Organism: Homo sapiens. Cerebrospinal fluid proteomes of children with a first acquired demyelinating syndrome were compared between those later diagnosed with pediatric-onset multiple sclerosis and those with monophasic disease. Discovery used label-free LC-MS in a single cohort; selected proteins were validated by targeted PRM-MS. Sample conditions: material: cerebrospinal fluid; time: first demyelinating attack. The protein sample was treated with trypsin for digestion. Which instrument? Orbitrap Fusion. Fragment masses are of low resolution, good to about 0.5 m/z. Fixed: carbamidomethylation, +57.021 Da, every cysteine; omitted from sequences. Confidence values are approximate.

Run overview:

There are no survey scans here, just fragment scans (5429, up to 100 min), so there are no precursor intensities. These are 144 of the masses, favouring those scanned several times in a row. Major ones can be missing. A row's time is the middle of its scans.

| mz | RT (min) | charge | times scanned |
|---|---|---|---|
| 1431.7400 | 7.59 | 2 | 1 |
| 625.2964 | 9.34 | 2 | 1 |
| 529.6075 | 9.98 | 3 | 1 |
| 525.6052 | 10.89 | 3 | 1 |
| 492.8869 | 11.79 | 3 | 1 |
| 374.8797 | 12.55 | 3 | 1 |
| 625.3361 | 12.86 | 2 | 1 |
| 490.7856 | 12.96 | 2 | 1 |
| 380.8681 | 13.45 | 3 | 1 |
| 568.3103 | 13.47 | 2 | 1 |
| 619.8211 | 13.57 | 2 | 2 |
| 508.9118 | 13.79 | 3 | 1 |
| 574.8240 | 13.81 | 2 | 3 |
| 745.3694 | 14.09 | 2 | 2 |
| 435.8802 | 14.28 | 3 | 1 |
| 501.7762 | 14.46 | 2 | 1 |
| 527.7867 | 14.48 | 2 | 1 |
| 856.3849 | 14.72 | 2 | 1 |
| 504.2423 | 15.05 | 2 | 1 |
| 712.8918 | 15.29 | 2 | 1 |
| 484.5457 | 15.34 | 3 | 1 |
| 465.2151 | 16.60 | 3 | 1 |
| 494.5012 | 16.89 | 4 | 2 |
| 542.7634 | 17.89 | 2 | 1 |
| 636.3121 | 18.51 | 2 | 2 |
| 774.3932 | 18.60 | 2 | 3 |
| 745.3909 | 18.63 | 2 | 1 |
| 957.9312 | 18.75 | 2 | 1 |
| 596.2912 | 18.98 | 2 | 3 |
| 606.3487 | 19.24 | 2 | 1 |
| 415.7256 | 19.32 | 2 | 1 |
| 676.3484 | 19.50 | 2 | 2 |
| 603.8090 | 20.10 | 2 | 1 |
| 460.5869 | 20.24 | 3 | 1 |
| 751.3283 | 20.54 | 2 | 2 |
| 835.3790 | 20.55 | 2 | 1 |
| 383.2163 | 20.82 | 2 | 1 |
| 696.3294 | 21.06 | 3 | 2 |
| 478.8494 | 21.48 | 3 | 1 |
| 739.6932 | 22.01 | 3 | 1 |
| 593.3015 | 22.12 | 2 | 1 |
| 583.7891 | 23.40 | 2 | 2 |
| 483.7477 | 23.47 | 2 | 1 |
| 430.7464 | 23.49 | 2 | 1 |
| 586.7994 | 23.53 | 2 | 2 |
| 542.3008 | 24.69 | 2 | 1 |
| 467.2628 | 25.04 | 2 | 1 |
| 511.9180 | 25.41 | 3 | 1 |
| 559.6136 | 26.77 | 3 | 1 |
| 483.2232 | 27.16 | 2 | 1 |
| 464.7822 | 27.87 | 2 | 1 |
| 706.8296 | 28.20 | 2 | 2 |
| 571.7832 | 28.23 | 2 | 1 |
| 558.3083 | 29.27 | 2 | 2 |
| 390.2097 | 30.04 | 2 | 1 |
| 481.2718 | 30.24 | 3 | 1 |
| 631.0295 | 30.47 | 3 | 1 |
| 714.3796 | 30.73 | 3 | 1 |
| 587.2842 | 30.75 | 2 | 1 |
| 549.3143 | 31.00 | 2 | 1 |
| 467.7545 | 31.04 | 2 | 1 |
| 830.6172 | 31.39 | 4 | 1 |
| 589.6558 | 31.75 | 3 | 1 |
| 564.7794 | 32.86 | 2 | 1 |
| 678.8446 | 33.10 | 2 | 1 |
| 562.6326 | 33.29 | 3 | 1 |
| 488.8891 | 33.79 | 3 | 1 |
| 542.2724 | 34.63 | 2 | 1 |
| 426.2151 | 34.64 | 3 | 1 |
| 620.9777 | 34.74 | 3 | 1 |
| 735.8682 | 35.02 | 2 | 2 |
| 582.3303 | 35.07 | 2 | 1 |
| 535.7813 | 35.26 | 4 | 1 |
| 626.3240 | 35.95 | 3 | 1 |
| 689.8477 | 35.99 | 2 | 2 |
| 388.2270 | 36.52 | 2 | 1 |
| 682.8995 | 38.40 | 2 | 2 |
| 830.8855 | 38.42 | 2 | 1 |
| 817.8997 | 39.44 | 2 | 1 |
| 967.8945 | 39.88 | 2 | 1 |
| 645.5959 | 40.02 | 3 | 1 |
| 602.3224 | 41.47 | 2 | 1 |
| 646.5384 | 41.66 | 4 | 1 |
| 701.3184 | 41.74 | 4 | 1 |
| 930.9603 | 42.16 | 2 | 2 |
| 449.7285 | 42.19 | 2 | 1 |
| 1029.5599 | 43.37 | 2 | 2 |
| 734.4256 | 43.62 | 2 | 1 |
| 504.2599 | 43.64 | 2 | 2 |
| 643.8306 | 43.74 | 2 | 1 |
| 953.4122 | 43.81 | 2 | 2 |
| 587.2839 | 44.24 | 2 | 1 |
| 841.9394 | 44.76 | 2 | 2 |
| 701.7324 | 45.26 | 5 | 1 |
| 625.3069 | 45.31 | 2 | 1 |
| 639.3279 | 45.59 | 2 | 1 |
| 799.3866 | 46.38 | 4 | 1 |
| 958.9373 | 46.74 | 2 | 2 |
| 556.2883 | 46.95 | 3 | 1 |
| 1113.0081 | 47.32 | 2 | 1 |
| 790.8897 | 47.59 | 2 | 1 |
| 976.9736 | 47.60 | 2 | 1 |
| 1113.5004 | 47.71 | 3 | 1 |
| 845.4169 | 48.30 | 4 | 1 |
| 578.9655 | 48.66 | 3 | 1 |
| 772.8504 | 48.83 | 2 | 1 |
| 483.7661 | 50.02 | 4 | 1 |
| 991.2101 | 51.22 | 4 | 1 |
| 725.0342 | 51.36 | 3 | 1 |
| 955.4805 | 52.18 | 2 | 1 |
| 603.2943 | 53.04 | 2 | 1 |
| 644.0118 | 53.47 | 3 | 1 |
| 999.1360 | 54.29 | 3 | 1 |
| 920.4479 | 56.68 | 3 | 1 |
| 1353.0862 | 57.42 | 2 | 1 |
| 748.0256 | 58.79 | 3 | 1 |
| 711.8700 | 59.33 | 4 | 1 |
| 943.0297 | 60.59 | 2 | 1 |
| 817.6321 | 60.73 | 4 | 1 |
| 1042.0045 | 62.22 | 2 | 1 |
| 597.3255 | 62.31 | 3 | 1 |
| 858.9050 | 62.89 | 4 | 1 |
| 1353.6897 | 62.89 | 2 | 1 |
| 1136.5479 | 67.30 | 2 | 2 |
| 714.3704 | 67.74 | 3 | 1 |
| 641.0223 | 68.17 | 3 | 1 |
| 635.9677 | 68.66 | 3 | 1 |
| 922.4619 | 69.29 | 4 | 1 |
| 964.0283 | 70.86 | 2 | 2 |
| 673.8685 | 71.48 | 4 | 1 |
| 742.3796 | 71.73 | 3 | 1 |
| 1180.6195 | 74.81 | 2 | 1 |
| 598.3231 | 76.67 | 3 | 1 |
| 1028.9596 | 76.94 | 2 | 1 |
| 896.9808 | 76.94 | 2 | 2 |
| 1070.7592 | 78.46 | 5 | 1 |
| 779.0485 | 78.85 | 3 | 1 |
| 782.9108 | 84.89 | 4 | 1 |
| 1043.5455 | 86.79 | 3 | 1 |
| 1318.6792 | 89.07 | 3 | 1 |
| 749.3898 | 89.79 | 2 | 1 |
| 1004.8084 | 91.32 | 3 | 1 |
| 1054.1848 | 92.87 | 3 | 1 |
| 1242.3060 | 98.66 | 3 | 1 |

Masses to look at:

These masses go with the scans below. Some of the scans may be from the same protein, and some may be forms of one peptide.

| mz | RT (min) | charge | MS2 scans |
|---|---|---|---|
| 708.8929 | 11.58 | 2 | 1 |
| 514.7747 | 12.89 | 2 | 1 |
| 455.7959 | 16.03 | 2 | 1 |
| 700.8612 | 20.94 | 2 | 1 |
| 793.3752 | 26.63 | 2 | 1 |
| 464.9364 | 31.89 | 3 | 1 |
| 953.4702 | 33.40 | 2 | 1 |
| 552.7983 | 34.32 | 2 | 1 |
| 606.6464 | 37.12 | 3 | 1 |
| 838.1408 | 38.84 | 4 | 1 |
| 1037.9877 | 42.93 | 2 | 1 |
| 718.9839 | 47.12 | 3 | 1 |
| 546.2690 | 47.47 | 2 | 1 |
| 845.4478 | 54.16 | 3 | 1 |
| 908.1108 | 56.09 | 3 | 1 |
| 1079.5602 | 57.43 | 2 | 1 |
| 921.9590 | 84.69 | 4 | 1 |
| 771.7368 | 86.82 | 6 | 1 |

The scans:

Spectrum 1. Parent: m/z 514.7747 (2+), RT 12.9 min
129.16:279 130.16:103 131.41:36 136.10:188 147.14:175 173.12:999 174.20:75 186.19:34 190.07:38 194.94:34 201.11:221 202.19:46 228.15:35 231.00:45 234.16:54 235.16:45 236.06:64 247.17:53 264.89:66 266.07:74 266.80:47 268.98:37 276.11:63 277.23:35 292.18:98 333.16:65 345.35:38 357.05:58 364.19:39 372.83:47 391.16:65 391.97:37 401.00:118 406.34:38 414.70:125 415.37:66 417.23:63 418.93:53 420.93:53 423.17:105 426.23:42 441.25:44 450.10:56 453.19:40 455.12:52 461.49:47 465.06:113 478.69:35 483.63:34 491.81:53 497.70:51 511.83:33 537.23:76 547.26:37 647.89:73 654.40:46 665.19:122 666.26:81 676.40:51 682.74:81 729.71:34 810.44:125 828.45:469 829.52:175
Candidates, best first:
  TVYKNFEK | 99%
Fragment ions:
173.12 → a2
828.45 → y6
129.16 → y1-H2O
201.11 → b2
136.10 → imm(Y)
147.14 → y1
829.52 → y6 M+1
414.70 → y6^2
810.44 → y6-H2O
423.17 → y3
537.23 → y4
276.11 → y2
364.19 → b3

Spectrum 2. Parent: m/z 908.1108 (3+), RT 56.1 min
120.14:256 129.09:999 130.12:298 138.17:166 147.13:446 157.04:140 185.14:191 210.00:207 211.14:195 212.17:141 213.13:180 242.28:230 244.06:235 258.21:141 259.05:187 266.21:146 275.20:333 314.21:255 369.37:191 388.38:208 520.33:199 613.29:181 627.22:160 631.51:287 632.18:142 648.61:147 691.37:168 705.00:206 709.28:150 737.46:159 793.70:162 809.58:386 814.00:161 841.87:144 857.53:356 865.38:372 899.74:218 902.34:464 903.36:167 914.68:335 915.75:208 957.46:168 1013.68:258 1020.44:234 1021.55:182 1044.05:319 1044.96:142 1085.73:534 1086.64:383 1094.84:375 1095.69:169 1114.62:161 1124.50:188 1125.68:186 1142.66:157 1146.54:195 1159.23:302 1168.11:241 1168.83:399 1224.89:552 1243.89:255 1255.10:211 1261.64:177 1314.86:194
Candidates, best first:
  ENEFYMQLLQQALPPEQQM[+15.9949]LQK | 85%
  other | 15%
Fragment ions:
129.09 → y1-H2O
1224.89 → b20^2
1085.73 → b18-H2O^2
147.13 → y1
1094.84 → b18^2
275.20 → y2
1159.23 → b19-H2O^2
120.14 → imm(F)
1168.11 → b19^2
244.06 → b2
1020.44 → y17^2
388.38 → y3
705.00 → y12-H2O^2
520.33 → b4
957.46 → b16-H2O^2
138.17 → y2^2
1114.62 → y9

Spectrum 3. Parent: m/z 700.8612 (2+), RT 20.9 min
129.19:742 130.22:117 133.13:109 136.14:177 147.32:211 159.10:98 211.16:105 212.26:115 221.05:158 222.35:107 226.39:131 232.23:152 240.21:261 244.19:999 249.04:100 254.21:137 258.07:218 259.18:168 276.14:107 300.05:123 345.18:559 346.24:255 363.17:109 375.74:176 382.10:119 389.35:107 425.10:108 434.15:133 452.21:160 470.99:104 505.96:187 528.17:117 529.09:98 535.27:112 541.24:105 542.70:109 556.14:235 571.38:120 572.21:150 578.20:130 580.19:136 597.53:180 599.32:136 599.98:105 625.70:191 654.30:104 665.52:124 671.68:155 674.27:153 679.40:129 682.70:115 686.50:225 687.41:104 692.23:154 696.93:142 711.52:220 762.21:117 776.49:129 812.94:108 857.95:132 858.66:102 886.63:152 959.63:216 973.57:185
Candidates, best first:
  EKGLSAEPGWQAK | 90%
Fragment ions:
129.19 → y1-H2O
240.21 → b2-H2O
686.50 → y6
258.07 → b2
147.32 → y1
973.57 → y9
692.23 → precursor-H2O^2
886.63 → y8
571.38 → y5-H2O
687.41 → y6 M+1
159.10 → imm(W)

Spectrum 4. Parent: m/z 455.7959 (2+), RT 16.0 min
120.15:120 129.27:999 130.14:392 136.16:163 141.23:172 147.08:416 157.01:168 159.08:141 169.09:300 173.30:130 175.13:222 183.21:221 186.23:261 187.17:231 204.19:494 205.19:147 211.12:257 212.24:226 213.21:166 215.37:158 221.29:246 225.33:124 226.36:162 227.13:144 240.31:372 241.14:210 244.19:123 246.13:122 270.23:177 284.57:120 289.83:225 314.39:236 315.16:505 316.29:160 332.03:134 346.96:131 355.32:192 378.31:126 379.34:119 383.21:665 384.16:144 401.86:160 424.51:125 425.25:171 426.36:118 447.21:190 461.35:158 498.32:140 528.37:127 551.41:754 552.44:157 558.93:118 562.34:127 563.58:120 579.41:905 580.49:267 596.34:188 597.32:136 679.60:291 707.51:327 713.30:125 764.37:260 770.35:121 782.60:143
Candidates, best first:
  RLLPVQGK | 99%
Fragment ions:
129.27 → a1 or y1-H2O
579.41 → b5
383.21 → b3
204.19 → y2
147.08 → y1
707.51 → b6
580.49 → b5 M+1
764.37 → b7
355.32 → a3
270.23 → b2
384.16 → b3 M+1
332.03 → y3
528.37 → y5
562.34 → b5-NH3

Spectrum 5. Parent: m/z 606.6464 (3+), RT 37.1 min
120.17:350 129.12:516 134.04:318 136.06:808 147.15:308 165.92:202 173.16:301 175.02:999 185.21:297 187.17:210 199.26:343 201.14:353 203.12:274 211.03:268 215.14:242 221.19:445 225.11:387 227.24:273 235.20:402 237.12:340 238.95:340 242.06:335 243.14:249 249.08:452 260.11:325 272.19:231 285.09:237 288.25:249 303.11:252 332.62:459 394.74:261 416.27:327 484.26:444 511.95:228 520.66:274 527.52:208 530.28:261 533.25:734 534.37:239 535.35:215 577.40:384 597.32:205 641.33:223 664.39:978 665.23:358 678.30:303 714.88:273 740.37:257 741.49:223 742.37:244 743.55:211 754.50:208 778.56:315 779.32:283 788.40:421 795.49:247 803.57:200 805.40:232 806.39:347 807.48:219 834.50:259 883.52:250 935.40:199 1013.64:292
Candidates, best first:
  LEFHNIETGIMTEKR | 99%
Fragment ions:
175.02 → y1
664.39 → y5
533.25 → y4
788.40 → y13^2
225.11 → b2-H2O
665.23 → y5 M+1
120.17 → imm(F)
714.88 → y12^2
834.50 → y7
303.11 → y2
883.52 → b7
215.14 → a2
534.37 → y4 M+1
285.09 → y2-H2O
641.33 → b5
754.50 → b6
935.40 → y8

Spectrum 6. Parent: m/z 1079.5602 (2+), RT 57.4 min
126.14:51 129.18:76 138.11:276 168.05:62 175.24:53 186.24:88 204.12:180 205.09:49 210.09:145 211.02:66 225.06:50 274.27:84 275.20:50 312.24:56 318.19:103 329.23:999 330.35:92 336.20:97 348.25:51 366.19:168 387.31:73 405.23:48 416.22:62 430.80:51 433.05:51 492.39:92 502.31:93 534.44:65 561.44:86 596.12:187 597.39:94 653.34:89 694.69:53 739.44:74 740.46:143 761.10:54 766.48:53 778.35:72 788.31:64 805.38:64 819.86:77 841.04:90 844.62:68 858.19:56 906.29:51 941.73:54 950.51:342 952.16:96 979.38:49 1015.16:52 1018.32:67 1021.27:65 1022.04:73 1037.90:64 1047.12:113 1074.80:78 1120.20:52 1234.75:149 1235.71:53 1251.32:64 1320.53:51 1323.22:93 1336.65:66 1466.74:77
Candidates, best first:
  SFTLASSETGVGAPISGPGIPGR | 99%
Fragment ions:
329.23 → y3
950.51 → y10
1234.75 → y14
740.46 → y8
318.19 → b3-H2O
336.20 → b3
502.31 → b5-H2O
492.39 → a5
653.34 → y7
819.86 → y18^2
805.38 → b8-H2O
312.24 → y3-NH3
1235.71 → y14 M+1
175.24 → y1

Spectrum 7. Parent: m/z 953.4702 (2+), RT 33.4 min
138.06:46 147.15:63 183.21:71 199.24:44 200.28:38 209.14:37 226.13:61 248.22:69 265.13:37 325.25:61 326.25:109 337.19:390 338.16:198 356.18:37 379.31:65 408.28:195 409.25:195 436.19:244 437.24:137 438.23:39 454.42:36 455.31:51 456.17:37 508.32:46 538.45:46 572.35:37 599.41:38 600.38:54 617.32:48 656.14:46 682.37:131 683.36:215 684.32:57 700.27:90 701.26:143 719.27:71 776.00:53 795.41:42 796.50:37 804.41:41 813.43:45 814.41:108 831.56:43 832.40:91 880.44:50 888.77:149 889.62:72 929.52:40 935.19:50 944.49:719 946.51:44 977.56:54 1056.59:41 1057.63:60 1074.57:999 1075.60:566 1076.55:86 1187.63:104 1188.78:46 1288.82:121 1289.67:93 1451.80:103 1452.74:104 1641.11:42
Candidates, best first:
  EPQVYTLPPSREEMTK with an M+1 precursor | 55%
  EPQ[+0.9840]VYTLPPSREEMTK | 30%
Fragment ions (first sequence):
1074.57 → y9
1075.60 → y9 M+1
337.19 → b3-H2O
436.19 → b4-H2O
888.77 → y15^2
701.26 → b6-NH3
1288.82 → y11
814.41 → b7-NH3
1187.63 → y10
1452.74 → y12 M+1
1451.80 → y12
1289.67 → y11 M+1
700.27 → b6-H2O
248.22 → y2
379.31 → y3
147.15 → y1
1057.63 → y9-NH3
977.56 → y8
600.38 → b5-NH3
776.00 → y13^2
880.44 → y7
617.32 → b5
508.32 → y4
1188.78 → y10 M+1
813.43 → b7-H2O
199.24 → a2
831.56 → b7
1056.59 → y9-H2O
599.41 → b5-H2O
209.14 → b2-H2O
454.42 → b4

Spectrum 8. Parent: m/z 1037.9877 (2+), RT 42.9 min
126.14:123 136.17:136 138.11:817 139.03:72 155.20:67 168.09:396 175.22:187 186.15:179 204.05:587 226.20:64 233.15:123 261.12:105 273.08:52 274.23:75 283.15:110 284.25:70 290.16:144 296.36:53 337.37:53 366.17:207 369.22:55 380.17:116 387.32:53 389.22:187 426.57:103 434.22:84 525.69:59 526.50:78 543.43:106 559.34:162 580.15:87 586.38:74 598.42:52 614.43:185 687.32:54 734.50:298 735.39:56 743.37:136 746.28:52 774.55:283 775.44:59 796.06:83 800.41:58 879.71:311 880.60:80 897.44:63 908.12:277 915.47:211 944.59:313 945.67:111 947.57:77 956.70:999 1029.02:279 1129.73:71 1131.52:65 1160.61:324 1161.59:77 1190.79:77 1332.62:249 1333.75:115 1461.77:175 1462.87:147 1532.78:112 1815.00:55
Candidates, best first:
  YPGPQAEGDSEGLSQGLVDR | 99%
Fragment ions:
956.70 → y19^2
1160.61 → y11
944.59 → y9
879.71 → y17^2
774.55 → y7
1029.02 → precursor-H2O^2
908.12 → y18^2
1332.62 → y13
915.47 → b9
389.22 → y3
175.22 → y1
614.43 → b6
1461.77 → y14
559.34 → y5
1462.87 → y14 M+1
290.16 → y2 or a3
743.37 → b7
233.15 → a2
1333.75 → y13 M+1
1532.78 → y15
945.67 → y9 M+1
543.43 → b5
261.12 → b2
1161.59 → y11 M+1
947.57 → y19-H2O^2
586.38 → a6
1131.52 → b11
897.44 → b9-H2O
775.44 → y7 M+1
800.41 → b8
1815.00 → y18
687.32 → y6
387.32 → a4
273.08 → y2-NH3

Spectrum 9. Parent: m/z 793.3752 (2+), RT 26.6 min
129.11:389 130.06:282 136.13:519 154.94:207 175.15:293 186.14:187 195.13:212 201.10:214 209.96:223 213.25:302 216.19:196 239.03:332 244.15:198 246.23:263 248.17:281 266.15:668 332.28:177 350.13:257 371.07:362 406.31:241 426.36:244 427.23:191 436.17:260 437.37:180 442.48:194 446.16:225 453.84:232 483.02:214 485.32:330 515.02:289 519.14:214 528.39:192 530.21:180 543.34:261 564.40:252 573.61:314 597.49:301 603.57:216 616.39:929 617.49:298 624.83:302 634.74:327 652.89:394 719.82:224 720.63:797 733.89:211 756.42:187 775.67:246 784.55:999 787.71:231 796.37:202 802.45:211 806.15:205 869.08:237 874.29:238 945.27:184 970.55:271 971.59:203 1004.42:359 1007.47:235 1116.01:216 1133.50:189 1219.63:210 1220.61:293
Candidates, best first:
  AGHTSGAAMWPGTDVK | 99%
Fragment ions:
784.55 → precursor-H2O^2
616.39 → y6
720.63 → b15^2 or y14-H2O^2
266.15 → b3
129.11 → b2
1004.42 → y9
617.49 → y6 M+1
248.17 → b3-H2O
970.55 → b10
246.23 → y2
436.17 → b5-H2O
802.45 → y7
1219.63 → y12
971.59 → b10 M+1
756.42 → a9

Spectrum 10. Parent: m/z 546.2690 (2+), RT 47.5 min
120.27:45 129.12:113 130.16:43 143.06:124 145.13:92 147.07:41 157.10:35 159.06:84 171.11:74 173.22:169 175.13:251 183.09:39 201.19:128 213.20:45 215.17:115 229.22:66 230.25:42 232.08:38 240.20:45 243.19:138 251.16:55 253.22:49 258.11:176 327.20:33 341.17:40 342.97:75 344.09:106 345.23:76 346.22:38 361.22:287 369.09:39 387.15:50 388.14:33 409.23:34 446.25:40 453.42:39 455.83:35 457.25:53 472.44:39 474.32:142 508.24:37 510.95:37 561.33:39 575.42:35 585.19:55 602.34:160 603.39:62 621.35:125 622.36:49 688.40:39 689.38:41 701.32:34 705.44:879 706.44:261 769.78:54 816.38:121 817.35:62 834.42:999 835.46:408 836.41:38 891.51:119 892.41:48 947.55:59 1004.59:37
Candidates, best first:
  EQSEGSKAQK | 85%
  EQESGSKAQK | 10%
Fragment ions (first sequence):
834.42 → y8
835.46 → y8 M+1
258.11 → b2
474.32 → y4
816.38 → y8-H2O
129.12 → y1-H2O
240.20 → b2-H2O
147.07 → y1
446.25 → a4
561.33 → y5
346.22 → y3
327.20 → b3-H2O

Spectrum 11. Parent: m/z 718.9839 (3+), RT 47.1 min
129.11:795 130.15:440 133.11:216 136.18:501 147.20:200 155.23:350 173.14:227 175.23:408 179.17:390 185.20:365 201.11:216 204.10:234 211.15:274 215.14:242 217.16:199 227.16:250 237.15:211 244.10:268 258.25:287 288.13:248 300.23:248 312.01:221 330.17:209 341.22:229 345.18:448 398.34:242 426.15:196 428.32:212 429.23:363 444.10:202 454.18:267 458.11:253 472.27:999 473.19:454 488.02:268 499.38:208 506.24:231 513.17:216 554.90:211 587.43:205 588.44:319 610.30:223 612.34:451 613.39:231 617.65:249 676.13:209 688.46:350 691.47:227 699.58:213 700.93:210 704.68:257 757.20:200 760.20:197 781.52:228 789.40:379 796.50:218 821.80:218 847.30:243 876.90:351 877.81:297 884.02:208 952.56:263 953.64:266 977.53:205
Candidates, best first:
  AAGGGGGGGGGGGGGGGGGGVGGGGAGGGAGGGR | 60%
  other | 40%
Fragment ions:
175.23 → y1
588.44 → y8
953.64 → b32-H2O^2
428.32 → b7
330.17 → y9^2

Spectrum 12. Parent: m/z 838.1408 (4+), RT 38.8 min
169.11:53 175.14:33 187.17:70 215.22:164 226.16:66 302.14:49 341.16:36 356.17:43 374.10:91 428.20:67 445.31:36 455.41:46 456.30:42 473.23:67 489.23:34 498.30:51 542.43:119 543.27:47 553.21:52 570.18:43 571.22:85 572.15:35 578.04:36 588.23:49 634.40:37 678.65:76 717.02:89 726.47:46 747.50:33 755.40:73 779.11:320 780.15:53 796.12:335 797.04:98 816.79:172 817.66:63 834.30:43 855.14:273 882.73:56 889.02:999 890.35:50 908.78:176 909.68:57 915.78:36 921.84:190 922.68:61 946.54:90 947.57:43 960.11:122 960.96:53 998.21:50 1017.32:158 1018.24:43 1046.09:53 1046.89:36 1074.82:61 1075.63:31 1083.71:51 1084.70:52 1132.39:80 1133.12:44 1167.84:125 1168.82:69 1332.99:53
Candidates, best first:
  WWSQYLCMPLPDALM[+15.9949]CVVAGTVHGRDDR | 30%
  WWSQYLCM[+15.9949]PLPDALMCVVAGTVHGRDDR | 30%
  other | 40%
Fragment ions (first sequence):
921.84 → y24^3
542.43 → y10^2
571.22 → b4-NH3
755.40 → y6
1084.70 → b17^2
1083.71 → y10
588.23 → b4
570.18 → b4-H2O
572.15 → b4-NH3 M+1
175.14 → y1

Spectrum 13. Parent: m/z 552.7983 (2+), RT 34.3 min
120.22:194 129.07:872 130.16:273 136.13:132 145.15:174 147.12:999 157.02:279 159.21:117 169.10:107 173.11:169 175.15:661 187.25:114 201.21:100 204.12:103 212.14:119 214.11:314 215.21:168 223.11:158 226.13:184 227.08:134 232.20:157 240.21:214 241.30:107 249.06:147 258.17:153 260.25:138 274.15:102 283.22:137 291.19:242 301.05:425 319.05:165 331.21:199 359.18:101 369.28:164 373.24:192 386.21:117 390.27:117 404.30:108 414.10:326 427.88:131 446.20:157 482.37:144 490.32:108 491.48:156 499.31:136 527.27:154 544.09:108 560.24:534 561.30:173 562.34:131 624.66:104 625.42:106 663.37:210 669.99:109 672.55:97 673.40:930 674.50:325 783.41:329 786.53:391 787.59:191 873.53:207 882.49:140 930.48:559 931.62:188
Candidates, best first: unknown

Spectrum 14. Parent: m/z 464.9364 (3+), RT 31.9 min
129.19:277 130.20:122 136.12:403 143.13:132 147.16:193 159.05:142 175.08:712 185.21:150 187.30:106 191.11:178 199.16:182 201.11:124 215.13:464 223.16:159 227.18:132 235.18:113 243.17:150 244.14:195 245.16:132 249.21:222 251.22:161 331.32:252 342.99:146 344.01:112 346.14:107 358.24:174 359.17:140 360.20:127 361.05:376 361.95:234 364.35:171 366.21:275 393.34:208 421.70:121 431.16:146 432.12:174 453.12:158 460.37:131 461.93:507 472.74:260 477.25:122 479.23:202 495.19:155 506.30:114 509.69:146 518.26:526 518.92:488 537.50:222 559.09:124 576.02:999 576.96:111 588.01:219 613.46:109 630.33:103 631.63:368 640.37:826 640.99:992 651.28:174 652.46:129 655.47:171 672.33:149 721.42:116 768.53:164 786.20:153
Candidates, best first:
  IEDIHLLVERR | 99%
Fragment ions:
576.02 → y9^2
640.37 → y10^2
175.08 → y1
518.26 → y8^2
461.93 → y7^2
215.13 → a2
361.05 → b6^2
331.32 → y2
393.34 → y6^2
358.24 → b3
243.17 → b2
672.33 → y5
460.37 → y3
721.42 → b6

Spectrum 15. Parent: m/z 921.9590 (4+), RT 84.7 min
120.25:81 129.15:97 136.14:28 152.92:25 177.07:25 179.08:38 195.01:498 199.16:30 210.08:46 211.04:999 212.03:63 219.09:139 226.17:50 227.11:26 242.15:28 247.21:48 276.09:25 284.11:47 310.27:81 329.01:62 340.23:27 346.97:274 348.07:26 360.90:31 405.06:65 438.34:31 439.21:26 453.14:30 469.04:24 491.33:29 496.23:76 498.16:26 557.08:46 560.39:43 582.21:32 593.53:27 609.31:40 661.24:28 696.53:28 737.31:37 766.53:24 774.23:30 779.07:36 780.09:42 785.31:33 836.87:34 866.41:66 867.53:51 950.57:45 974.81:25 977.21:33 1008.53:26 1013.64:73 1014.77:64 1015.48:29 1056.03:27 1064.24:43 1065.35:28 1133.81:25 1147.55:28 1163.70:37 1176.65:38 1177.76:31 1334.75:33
Candidates, best first:
  VFDEFKPLVEEPQNLIKQ[+0.9840]NCELFEQLGEYK | 40%
  VFDEFKPLVEEPQNLIKQN[+0.9840]CELFEQLGEYK | 30%
  VFDEFKPLVEEPQN[+0.9840]LIKQNCELFEQLGEYK | 5%
  other | 25%
Fragment ions (first sequence):
219.09 → a2
129.15 → y1-H2O
310.27 → y2
120.25 → imm(F)
496.23 → y4
1013.64 → y8
866.41 → y7
247.21 → b2
609.31 → y5
737.31 → y6
491.33 → b4
136.14 → imm(Y)
766.53 → b6

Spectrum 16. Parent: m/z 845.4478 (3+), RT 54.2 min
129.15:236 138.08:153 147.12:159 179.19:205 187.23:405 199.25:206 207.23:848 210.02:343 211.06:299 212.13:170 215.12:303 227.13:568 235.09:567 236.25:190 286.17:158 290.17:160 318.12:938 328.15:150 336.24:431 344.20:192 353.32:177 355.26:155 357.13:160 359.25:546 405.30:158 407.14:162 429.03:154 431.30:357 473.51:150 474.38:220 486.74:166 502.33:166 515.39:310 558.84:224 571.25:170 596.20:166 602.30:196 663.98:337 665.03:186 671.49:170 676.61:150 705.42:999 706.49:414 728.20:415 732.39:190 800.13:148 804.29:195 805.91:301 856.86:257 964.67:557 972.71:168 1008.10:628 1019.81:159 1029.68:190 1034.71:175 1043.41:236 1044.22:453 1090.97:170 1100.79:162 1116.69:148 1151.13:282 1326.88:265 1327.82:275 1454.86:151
Relative to scan 6, the neutral mass is about 376.22 Da heavier. Recurring here: scan 6's b3. Moved by the same mass, divided by the ion's charge: scan 6's y3 to 705.42 (y6 here), y7 to 1029.68 (y10 here), y8 to 1116.69 (y11 here), y10 to 1326.88 (y13 here), y18^2 to 1008.10 (y21^2 here).
Candidates, best first:
  SFTLASSETGVGAPISGPGIPGRFTK | 99%
Fragment ions:
705.42 → y6
318.12 → b3-H2O
207.23 → a2
1008.10 → y21^2
235.09 → b2
964.67 → y20^2
336.24 → b3
728.20 → y15^2
706.49 → y6 M+1
431.30 → b4-H2O
663.98 → y13^2
515.39 → y10^2
805.91 → y17^2
1327.82 → y13 M+1
1326.88 → y13
856.86 → y18^2
1043.41 → y22^2
129.15 → y1-H2O
558.84 → y11^2
1029.68 → y10
353.32 → y6^2
1034.71 → y22-H2O^2
972.71 → y9
502.33 → b5-H2O
486.74 → y9^2
147.12 → y1
1454.86 → y15
1116.69 → y11

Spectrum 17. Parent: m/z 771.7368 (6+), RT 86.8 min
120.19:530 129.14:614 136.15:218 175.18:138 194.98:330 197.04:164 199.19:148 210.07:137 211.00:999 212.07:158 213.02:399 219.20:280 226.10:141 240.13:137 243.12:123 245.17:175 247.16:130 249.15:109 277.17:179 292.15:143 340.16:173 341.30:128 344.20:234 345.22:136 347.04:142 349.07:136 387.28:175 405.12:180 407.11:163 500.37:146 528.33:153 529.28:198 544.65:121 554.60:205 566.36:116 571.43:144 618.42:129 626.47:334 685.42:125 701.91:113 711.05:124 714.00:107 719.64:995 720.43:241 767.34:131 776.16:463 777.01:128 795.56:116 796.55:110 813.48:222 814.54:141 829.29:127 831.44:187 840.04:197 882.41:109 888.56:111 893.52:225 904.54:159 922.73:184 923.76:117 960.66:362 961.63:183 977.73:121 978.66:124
Candidates, best first:
  VFDEFKPLVEEPQNLIKQNCELFEQLGEYKFQNALLVR | 90%
Fragment ions:
719.64 → y12^2
120.19 → imm(F)
776.16 → y13^2
960.66 → y8
626.47 → y10^2
219.20 → a2
344.20 → b3-H2O
893.52 → b15^2
813.48 → y7
136.15 → imm(Y)
961.63 → y8 M+1
387.28 → y3
500.37 → y4
571.43 → y5
814.54 → y7 M+1
175.18 → y1
247.16 → b2
685.42 → y6
795.56 → y7-H2O

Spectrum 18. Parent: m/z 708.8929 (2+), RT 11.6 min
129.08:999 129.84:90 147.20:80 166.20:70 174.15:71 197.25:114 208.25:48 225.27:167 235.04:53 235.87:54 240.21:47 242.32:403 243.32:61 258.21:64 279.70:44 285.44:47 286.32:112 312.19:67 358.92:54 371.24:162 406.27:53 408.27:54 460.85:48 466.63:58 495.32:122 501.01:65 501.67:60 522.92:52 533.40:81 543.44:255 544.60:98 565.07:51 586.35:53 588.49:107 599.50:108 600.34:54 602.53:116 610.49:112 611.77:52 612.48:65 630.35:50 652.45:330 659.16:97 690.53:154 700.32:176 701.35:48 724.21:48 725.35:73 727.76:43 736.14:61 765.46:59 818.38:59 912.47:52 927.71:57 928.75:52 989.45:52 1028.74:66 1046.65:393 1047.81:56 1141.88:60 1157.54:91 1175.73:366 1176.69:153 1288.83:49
Candidates, best first:
  KELGTAGLYLHSK | 70%
  other | 30%
Fragment ions:
129.08 → y1-H2O
1046.65 → y10
371.24 → y3 or b3
495.32 → y9^2
147.20 → y1
258.21 → b2
1047.81 → y10 M+1
600.34 → b6
630.35 → y5-NH3
1288.83 → y12
240.21 → b2-H2O

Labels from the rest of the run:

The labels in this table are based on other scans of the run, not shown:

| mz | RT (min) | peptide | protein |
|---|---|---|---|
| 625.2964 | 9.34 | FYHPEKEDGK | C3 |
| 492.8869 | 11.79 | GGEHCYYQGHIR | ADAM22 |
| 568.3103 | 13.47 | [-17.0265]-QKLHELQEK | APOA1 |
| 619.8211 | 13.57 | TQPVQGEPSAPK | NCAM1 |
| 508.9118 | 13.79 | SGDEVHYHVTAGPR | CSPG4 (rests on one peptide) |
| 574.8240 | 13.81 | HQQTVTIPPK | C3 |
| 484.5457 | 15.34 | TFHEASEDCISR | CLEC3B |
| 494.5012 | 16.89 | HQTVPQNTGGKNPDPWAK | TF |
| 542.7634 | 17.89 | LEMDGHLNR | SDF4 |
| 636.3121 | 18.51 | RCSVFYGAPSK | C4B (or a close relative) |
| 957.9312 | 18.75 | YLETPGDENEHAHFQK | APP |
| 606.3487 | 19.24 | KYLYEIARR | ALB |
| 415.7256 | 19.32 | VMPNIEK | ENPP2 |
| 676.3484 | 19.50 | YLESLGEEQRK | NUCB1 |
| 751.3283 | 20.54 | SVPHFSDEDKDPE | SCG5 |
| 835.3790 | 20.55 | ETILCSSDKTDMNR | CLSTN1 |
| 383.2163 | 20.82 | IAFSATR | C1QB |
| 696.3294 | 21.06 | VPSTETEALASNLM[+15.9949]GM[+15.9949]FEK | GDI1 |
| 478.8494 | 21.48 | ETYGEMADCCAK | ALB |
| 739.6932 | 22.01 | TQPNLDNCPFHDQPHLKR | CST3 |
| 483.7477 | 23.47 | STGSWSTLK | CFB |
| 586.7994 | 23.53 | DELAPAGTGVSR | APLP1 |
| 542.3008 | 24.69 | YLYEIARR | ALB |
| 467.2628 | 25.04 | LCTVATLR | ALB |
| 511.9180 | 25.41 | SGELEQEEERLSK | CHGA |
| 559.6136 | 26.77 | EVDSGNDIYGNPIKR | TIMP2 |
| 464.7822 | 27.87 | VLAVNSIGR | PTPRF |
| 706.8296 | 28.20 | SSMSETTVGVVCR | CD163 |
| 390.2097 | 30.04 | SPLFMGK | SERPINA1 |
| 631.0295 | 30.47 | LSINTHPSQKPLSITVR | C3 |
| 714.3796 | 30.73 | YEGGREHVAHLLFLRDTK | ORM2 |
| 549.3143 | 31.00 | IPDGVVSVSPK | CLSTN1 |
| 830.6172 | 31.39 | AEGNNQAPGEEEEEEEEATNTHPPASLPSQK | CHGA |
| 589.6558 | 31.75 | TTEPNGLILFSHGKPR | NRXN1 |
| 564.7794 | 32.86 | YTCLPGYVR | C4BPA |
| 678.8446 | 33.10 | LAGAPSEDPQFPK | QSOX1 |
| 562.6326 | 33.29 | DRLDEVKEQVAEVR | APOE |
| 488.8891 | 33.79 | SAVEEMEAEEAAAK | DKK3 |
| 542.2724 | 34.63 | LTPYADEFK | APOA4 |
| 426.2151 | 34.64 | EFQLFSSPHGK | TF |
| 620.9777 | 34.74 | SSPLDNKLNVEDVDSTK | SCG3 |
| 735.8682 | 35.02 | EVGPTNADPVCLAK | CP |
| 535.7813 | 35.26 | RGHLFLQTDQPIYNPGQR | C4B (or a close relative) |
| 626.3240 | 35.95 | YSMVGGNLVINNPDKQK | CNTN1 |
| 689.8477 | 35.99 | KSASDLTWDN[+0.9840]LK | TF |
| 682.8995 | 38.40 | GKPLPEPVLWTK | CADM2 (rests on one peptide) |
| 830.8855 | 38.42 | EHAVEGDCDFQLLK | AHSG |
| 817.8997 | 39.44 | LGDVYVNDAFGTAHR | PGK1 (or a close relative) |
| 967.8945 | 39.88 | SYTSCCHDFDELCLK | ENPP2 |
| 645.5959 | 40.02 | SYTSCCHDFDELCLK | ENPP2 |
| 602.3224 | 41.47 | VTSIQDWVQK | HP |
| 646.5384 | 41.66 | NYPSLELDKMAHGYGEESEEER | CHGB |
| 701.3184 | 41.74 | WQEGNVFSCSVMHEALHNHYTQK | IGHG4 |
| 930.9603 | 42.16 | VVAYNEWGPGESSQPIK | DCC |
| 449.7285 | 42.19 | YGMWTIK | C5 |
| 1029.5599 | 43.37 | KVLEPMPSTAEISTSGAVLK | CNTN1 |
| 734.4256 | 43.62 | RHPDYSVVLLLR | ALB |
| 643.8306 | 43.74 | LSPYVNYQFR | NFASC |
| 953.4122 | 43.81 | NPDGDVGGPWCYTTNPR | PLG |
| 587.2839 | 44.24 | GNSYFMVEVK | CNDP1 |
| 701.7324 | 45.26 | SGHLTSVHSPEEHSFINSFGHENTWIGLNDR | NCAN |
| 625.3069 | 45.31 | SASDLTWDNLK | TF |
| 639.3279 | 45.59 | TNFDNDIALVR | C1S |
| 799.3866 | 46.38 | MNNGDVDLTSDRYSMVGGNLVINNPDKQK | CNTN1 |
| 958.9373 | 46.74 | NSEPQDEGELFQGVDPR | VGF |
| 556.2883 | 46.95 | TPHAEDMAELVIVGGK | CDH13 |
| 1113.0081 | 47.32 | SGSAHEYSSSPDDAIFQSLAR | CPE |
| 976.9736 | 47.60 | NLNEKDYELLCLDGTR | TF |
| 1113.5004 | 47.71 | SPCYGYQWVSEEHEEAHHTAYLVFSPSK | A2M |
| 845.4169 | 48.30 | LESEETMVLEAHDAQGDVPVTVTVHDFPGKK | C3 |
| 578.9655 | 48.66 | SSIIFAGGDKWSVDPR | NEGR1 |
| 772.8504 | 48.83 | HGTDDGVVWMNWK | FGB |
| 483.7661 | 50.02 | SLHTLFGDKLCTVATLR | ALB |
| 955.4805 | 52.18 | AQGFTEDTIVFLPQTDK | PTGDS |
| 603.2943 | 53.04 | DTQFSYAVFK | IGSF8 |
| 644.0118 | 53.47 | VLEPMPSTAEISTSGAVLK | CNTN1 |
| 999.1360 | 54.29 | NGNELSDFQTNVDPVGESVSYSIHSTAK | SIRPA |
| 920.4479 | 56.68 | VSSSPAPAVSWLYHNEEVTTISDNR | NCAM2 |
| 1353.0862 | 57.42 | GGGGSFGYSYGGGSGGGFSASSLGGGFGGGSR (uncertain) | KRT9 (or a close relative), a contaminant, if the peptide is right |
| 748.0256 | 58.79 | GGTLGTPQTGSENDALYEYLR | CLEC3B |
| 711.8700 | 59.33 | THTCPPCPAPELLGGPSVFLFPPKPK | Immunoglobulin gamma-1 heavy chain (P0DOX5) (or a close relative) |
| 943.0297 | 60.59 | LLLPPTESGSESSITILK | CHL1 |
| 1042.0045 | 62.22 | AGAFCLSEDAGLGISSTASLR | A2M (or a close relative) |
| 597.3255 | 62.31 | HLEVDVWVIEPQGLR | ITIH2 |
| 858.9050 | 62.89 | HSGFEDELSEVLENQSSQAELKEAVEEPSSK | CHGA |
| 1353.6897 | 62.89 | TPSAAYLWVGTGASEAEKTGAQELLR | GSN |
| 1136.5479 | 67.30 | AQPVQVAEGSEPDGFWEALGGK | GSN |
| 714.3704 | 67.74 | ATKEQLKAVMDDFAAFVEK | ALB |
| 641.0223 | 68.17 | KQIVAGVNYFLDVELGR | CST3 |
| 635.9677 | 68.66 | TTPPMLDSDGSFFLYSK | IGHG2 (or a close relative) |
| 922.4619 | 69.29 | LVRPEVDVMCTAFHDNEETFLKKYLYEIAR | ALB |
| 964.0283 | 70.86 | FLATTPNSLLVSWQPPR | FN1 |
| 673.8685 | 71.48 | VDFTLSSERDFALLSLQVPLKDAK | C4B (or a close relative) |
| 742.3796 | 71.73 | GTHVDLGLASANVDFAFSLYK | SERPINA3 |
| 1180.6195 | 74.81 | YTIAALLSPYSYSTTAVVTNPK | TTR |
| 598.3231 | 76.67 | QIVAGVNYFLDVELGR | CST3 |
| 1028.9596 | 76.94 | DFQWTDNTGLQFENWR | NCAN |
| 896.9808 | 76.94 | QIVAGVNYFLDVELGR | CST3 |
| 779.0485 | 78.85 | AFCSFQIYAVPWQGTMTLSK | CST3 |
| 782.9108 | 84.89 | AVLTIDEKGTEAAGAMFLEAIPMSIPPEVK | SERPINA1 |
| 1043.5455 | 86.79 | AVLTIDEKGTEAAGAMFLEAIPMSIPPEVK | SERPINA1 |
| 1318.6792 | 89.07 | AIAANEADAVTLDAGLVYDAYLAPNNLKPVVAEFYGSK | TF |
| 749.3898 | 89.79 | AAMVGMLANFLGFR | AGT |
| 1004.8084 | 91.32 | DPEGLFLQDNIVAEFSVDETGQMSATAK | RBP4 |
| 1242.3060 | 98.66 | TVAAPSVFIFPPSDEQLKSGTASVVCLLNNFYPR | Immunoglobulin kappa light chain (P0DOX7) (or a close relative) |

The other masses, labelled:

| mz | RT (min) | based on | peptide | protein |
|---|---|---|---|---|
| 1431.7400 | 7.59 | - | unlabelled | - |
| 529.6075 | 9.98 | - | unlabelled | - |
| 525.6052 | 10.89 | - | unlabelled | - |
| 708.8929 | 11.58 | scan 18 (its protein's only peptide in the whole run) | KELGTAGLYLHSK (uncertain) | MAP4, if the peptide is right (rests on one peptide) |
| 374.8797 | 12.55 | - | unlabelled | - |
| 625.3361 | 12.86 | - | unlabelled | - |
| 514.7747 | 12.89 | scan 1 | TVYKNFEK | NRCAM |
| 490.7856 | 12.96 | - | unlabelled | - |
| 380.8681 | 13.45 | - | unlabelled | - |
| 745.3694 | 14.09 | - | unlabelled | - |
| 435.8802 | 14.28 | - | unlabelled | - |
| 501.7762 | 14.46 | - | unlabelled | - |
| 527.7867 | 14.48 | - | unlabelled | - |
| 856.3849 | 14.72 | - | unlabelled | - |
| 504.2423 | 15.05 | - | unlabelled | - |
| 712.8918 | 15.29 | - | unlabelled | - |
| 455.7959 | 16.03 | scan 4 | RLLPVQGK | ST6GAL2 |
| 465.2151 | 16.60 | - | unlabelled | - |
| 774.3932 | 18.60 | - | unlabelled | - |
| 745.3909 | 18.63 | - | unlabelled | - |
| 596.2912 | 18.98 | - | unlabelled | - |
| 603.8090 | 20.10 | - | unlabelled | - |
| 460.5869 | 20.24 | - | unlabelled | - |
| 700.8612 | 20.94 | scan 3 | EKGLSAEPGWQAK | CHGA |
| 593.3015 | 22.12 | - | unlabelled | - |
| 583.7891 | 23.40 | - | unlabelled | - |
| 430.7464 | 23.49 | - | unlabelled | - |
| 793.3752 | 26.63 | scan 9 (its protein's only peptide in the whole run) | AGHTSGAAMWPGTDVK | ENPP5 (rests on one peptide) |
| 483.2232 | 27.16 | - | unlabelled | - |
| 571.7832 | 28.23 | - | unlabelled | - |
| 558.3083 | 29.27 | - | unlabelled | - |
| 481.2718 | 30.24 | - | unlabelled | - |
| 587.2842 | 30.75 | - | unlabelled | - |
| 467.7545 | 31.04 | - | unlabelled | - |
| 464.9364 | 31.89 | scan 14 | IEDIHLLVERR | ENPP2 |
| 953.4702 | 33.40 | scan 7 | EPQVYTLPPSREEMTK with an M+1 precursor (uncertain) | IGHG2 (or a close relative) |
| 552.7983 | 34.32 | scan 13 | unlabelled | - |
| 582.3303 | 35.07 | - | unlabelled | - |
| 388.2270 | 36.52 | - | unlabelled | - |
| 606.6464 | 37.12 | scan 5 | LEFHNIETGIMTEKR | NRXN3 |
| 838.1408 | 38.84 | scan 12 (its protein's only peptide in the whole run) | WWSQYLCMPLPDALM[+15.9949]CVVAGTVHGRDDR (only a guess) | BEST2, if the peptide is right (rests on one peptide) |
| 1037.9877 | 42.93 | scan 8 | YPGPQAEGDSEGLSQGLVDR | CHGA |
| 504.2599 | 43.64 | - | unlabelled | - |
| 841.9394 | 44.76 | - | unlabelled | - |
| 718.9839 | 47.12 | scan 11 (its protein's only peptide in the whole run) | AAGGGGGGGGGGGGGGGGGGVGGGGAGGGAGGGR (uncertain) | SHOX2, if the peptide is right (rests on one peptide) |
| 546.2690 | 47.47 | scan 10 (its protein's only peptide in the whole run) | EQSEGSKAQK | OGFRL1 (rests on one peptide) |
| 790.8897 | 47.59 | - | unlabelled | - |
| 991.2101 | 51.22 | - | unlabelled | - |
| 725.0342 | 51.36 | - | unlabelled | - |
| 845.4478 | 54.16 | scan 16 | SFTLASSETGVGAPISGPGIPGRFTK | CHI3L1 |
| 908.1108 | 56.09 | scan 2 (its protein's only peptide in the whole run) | ENEFYMQLLQQALPPEQQM[+15.9949]LQK | MACO1 (rests on one peptide) |
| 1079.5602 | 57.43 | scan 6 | SFTLASSETGVGAPISGPGIPGR | CHI3L1 |
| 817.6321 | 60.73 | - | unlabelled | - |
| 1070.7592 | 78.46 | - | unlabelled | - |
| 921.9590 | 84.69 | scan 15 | VFDEFKPLVEEPQNLIKQ[+0.9840]NCELFEQLGEYK (only a guess) | ALB, if the peptide is right |
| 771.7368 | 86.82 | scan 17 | VFDEFKPLVEEPQNLIKQNCELFEQLGEYKFQNALLVR | ALB |
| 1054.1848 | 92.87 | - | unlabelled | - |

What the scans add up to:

- Scans 3 and 8: 2 peptides of Chromogranin-A (CHGA, P10645). These scans cover residues 194-226 of its 457 residues.
- Scans 6 and 16: 2 peptides of Chitinase-3-like protein 1 (CHI3L1, P36222). These scans cover residues 264-289 of its 383 residues.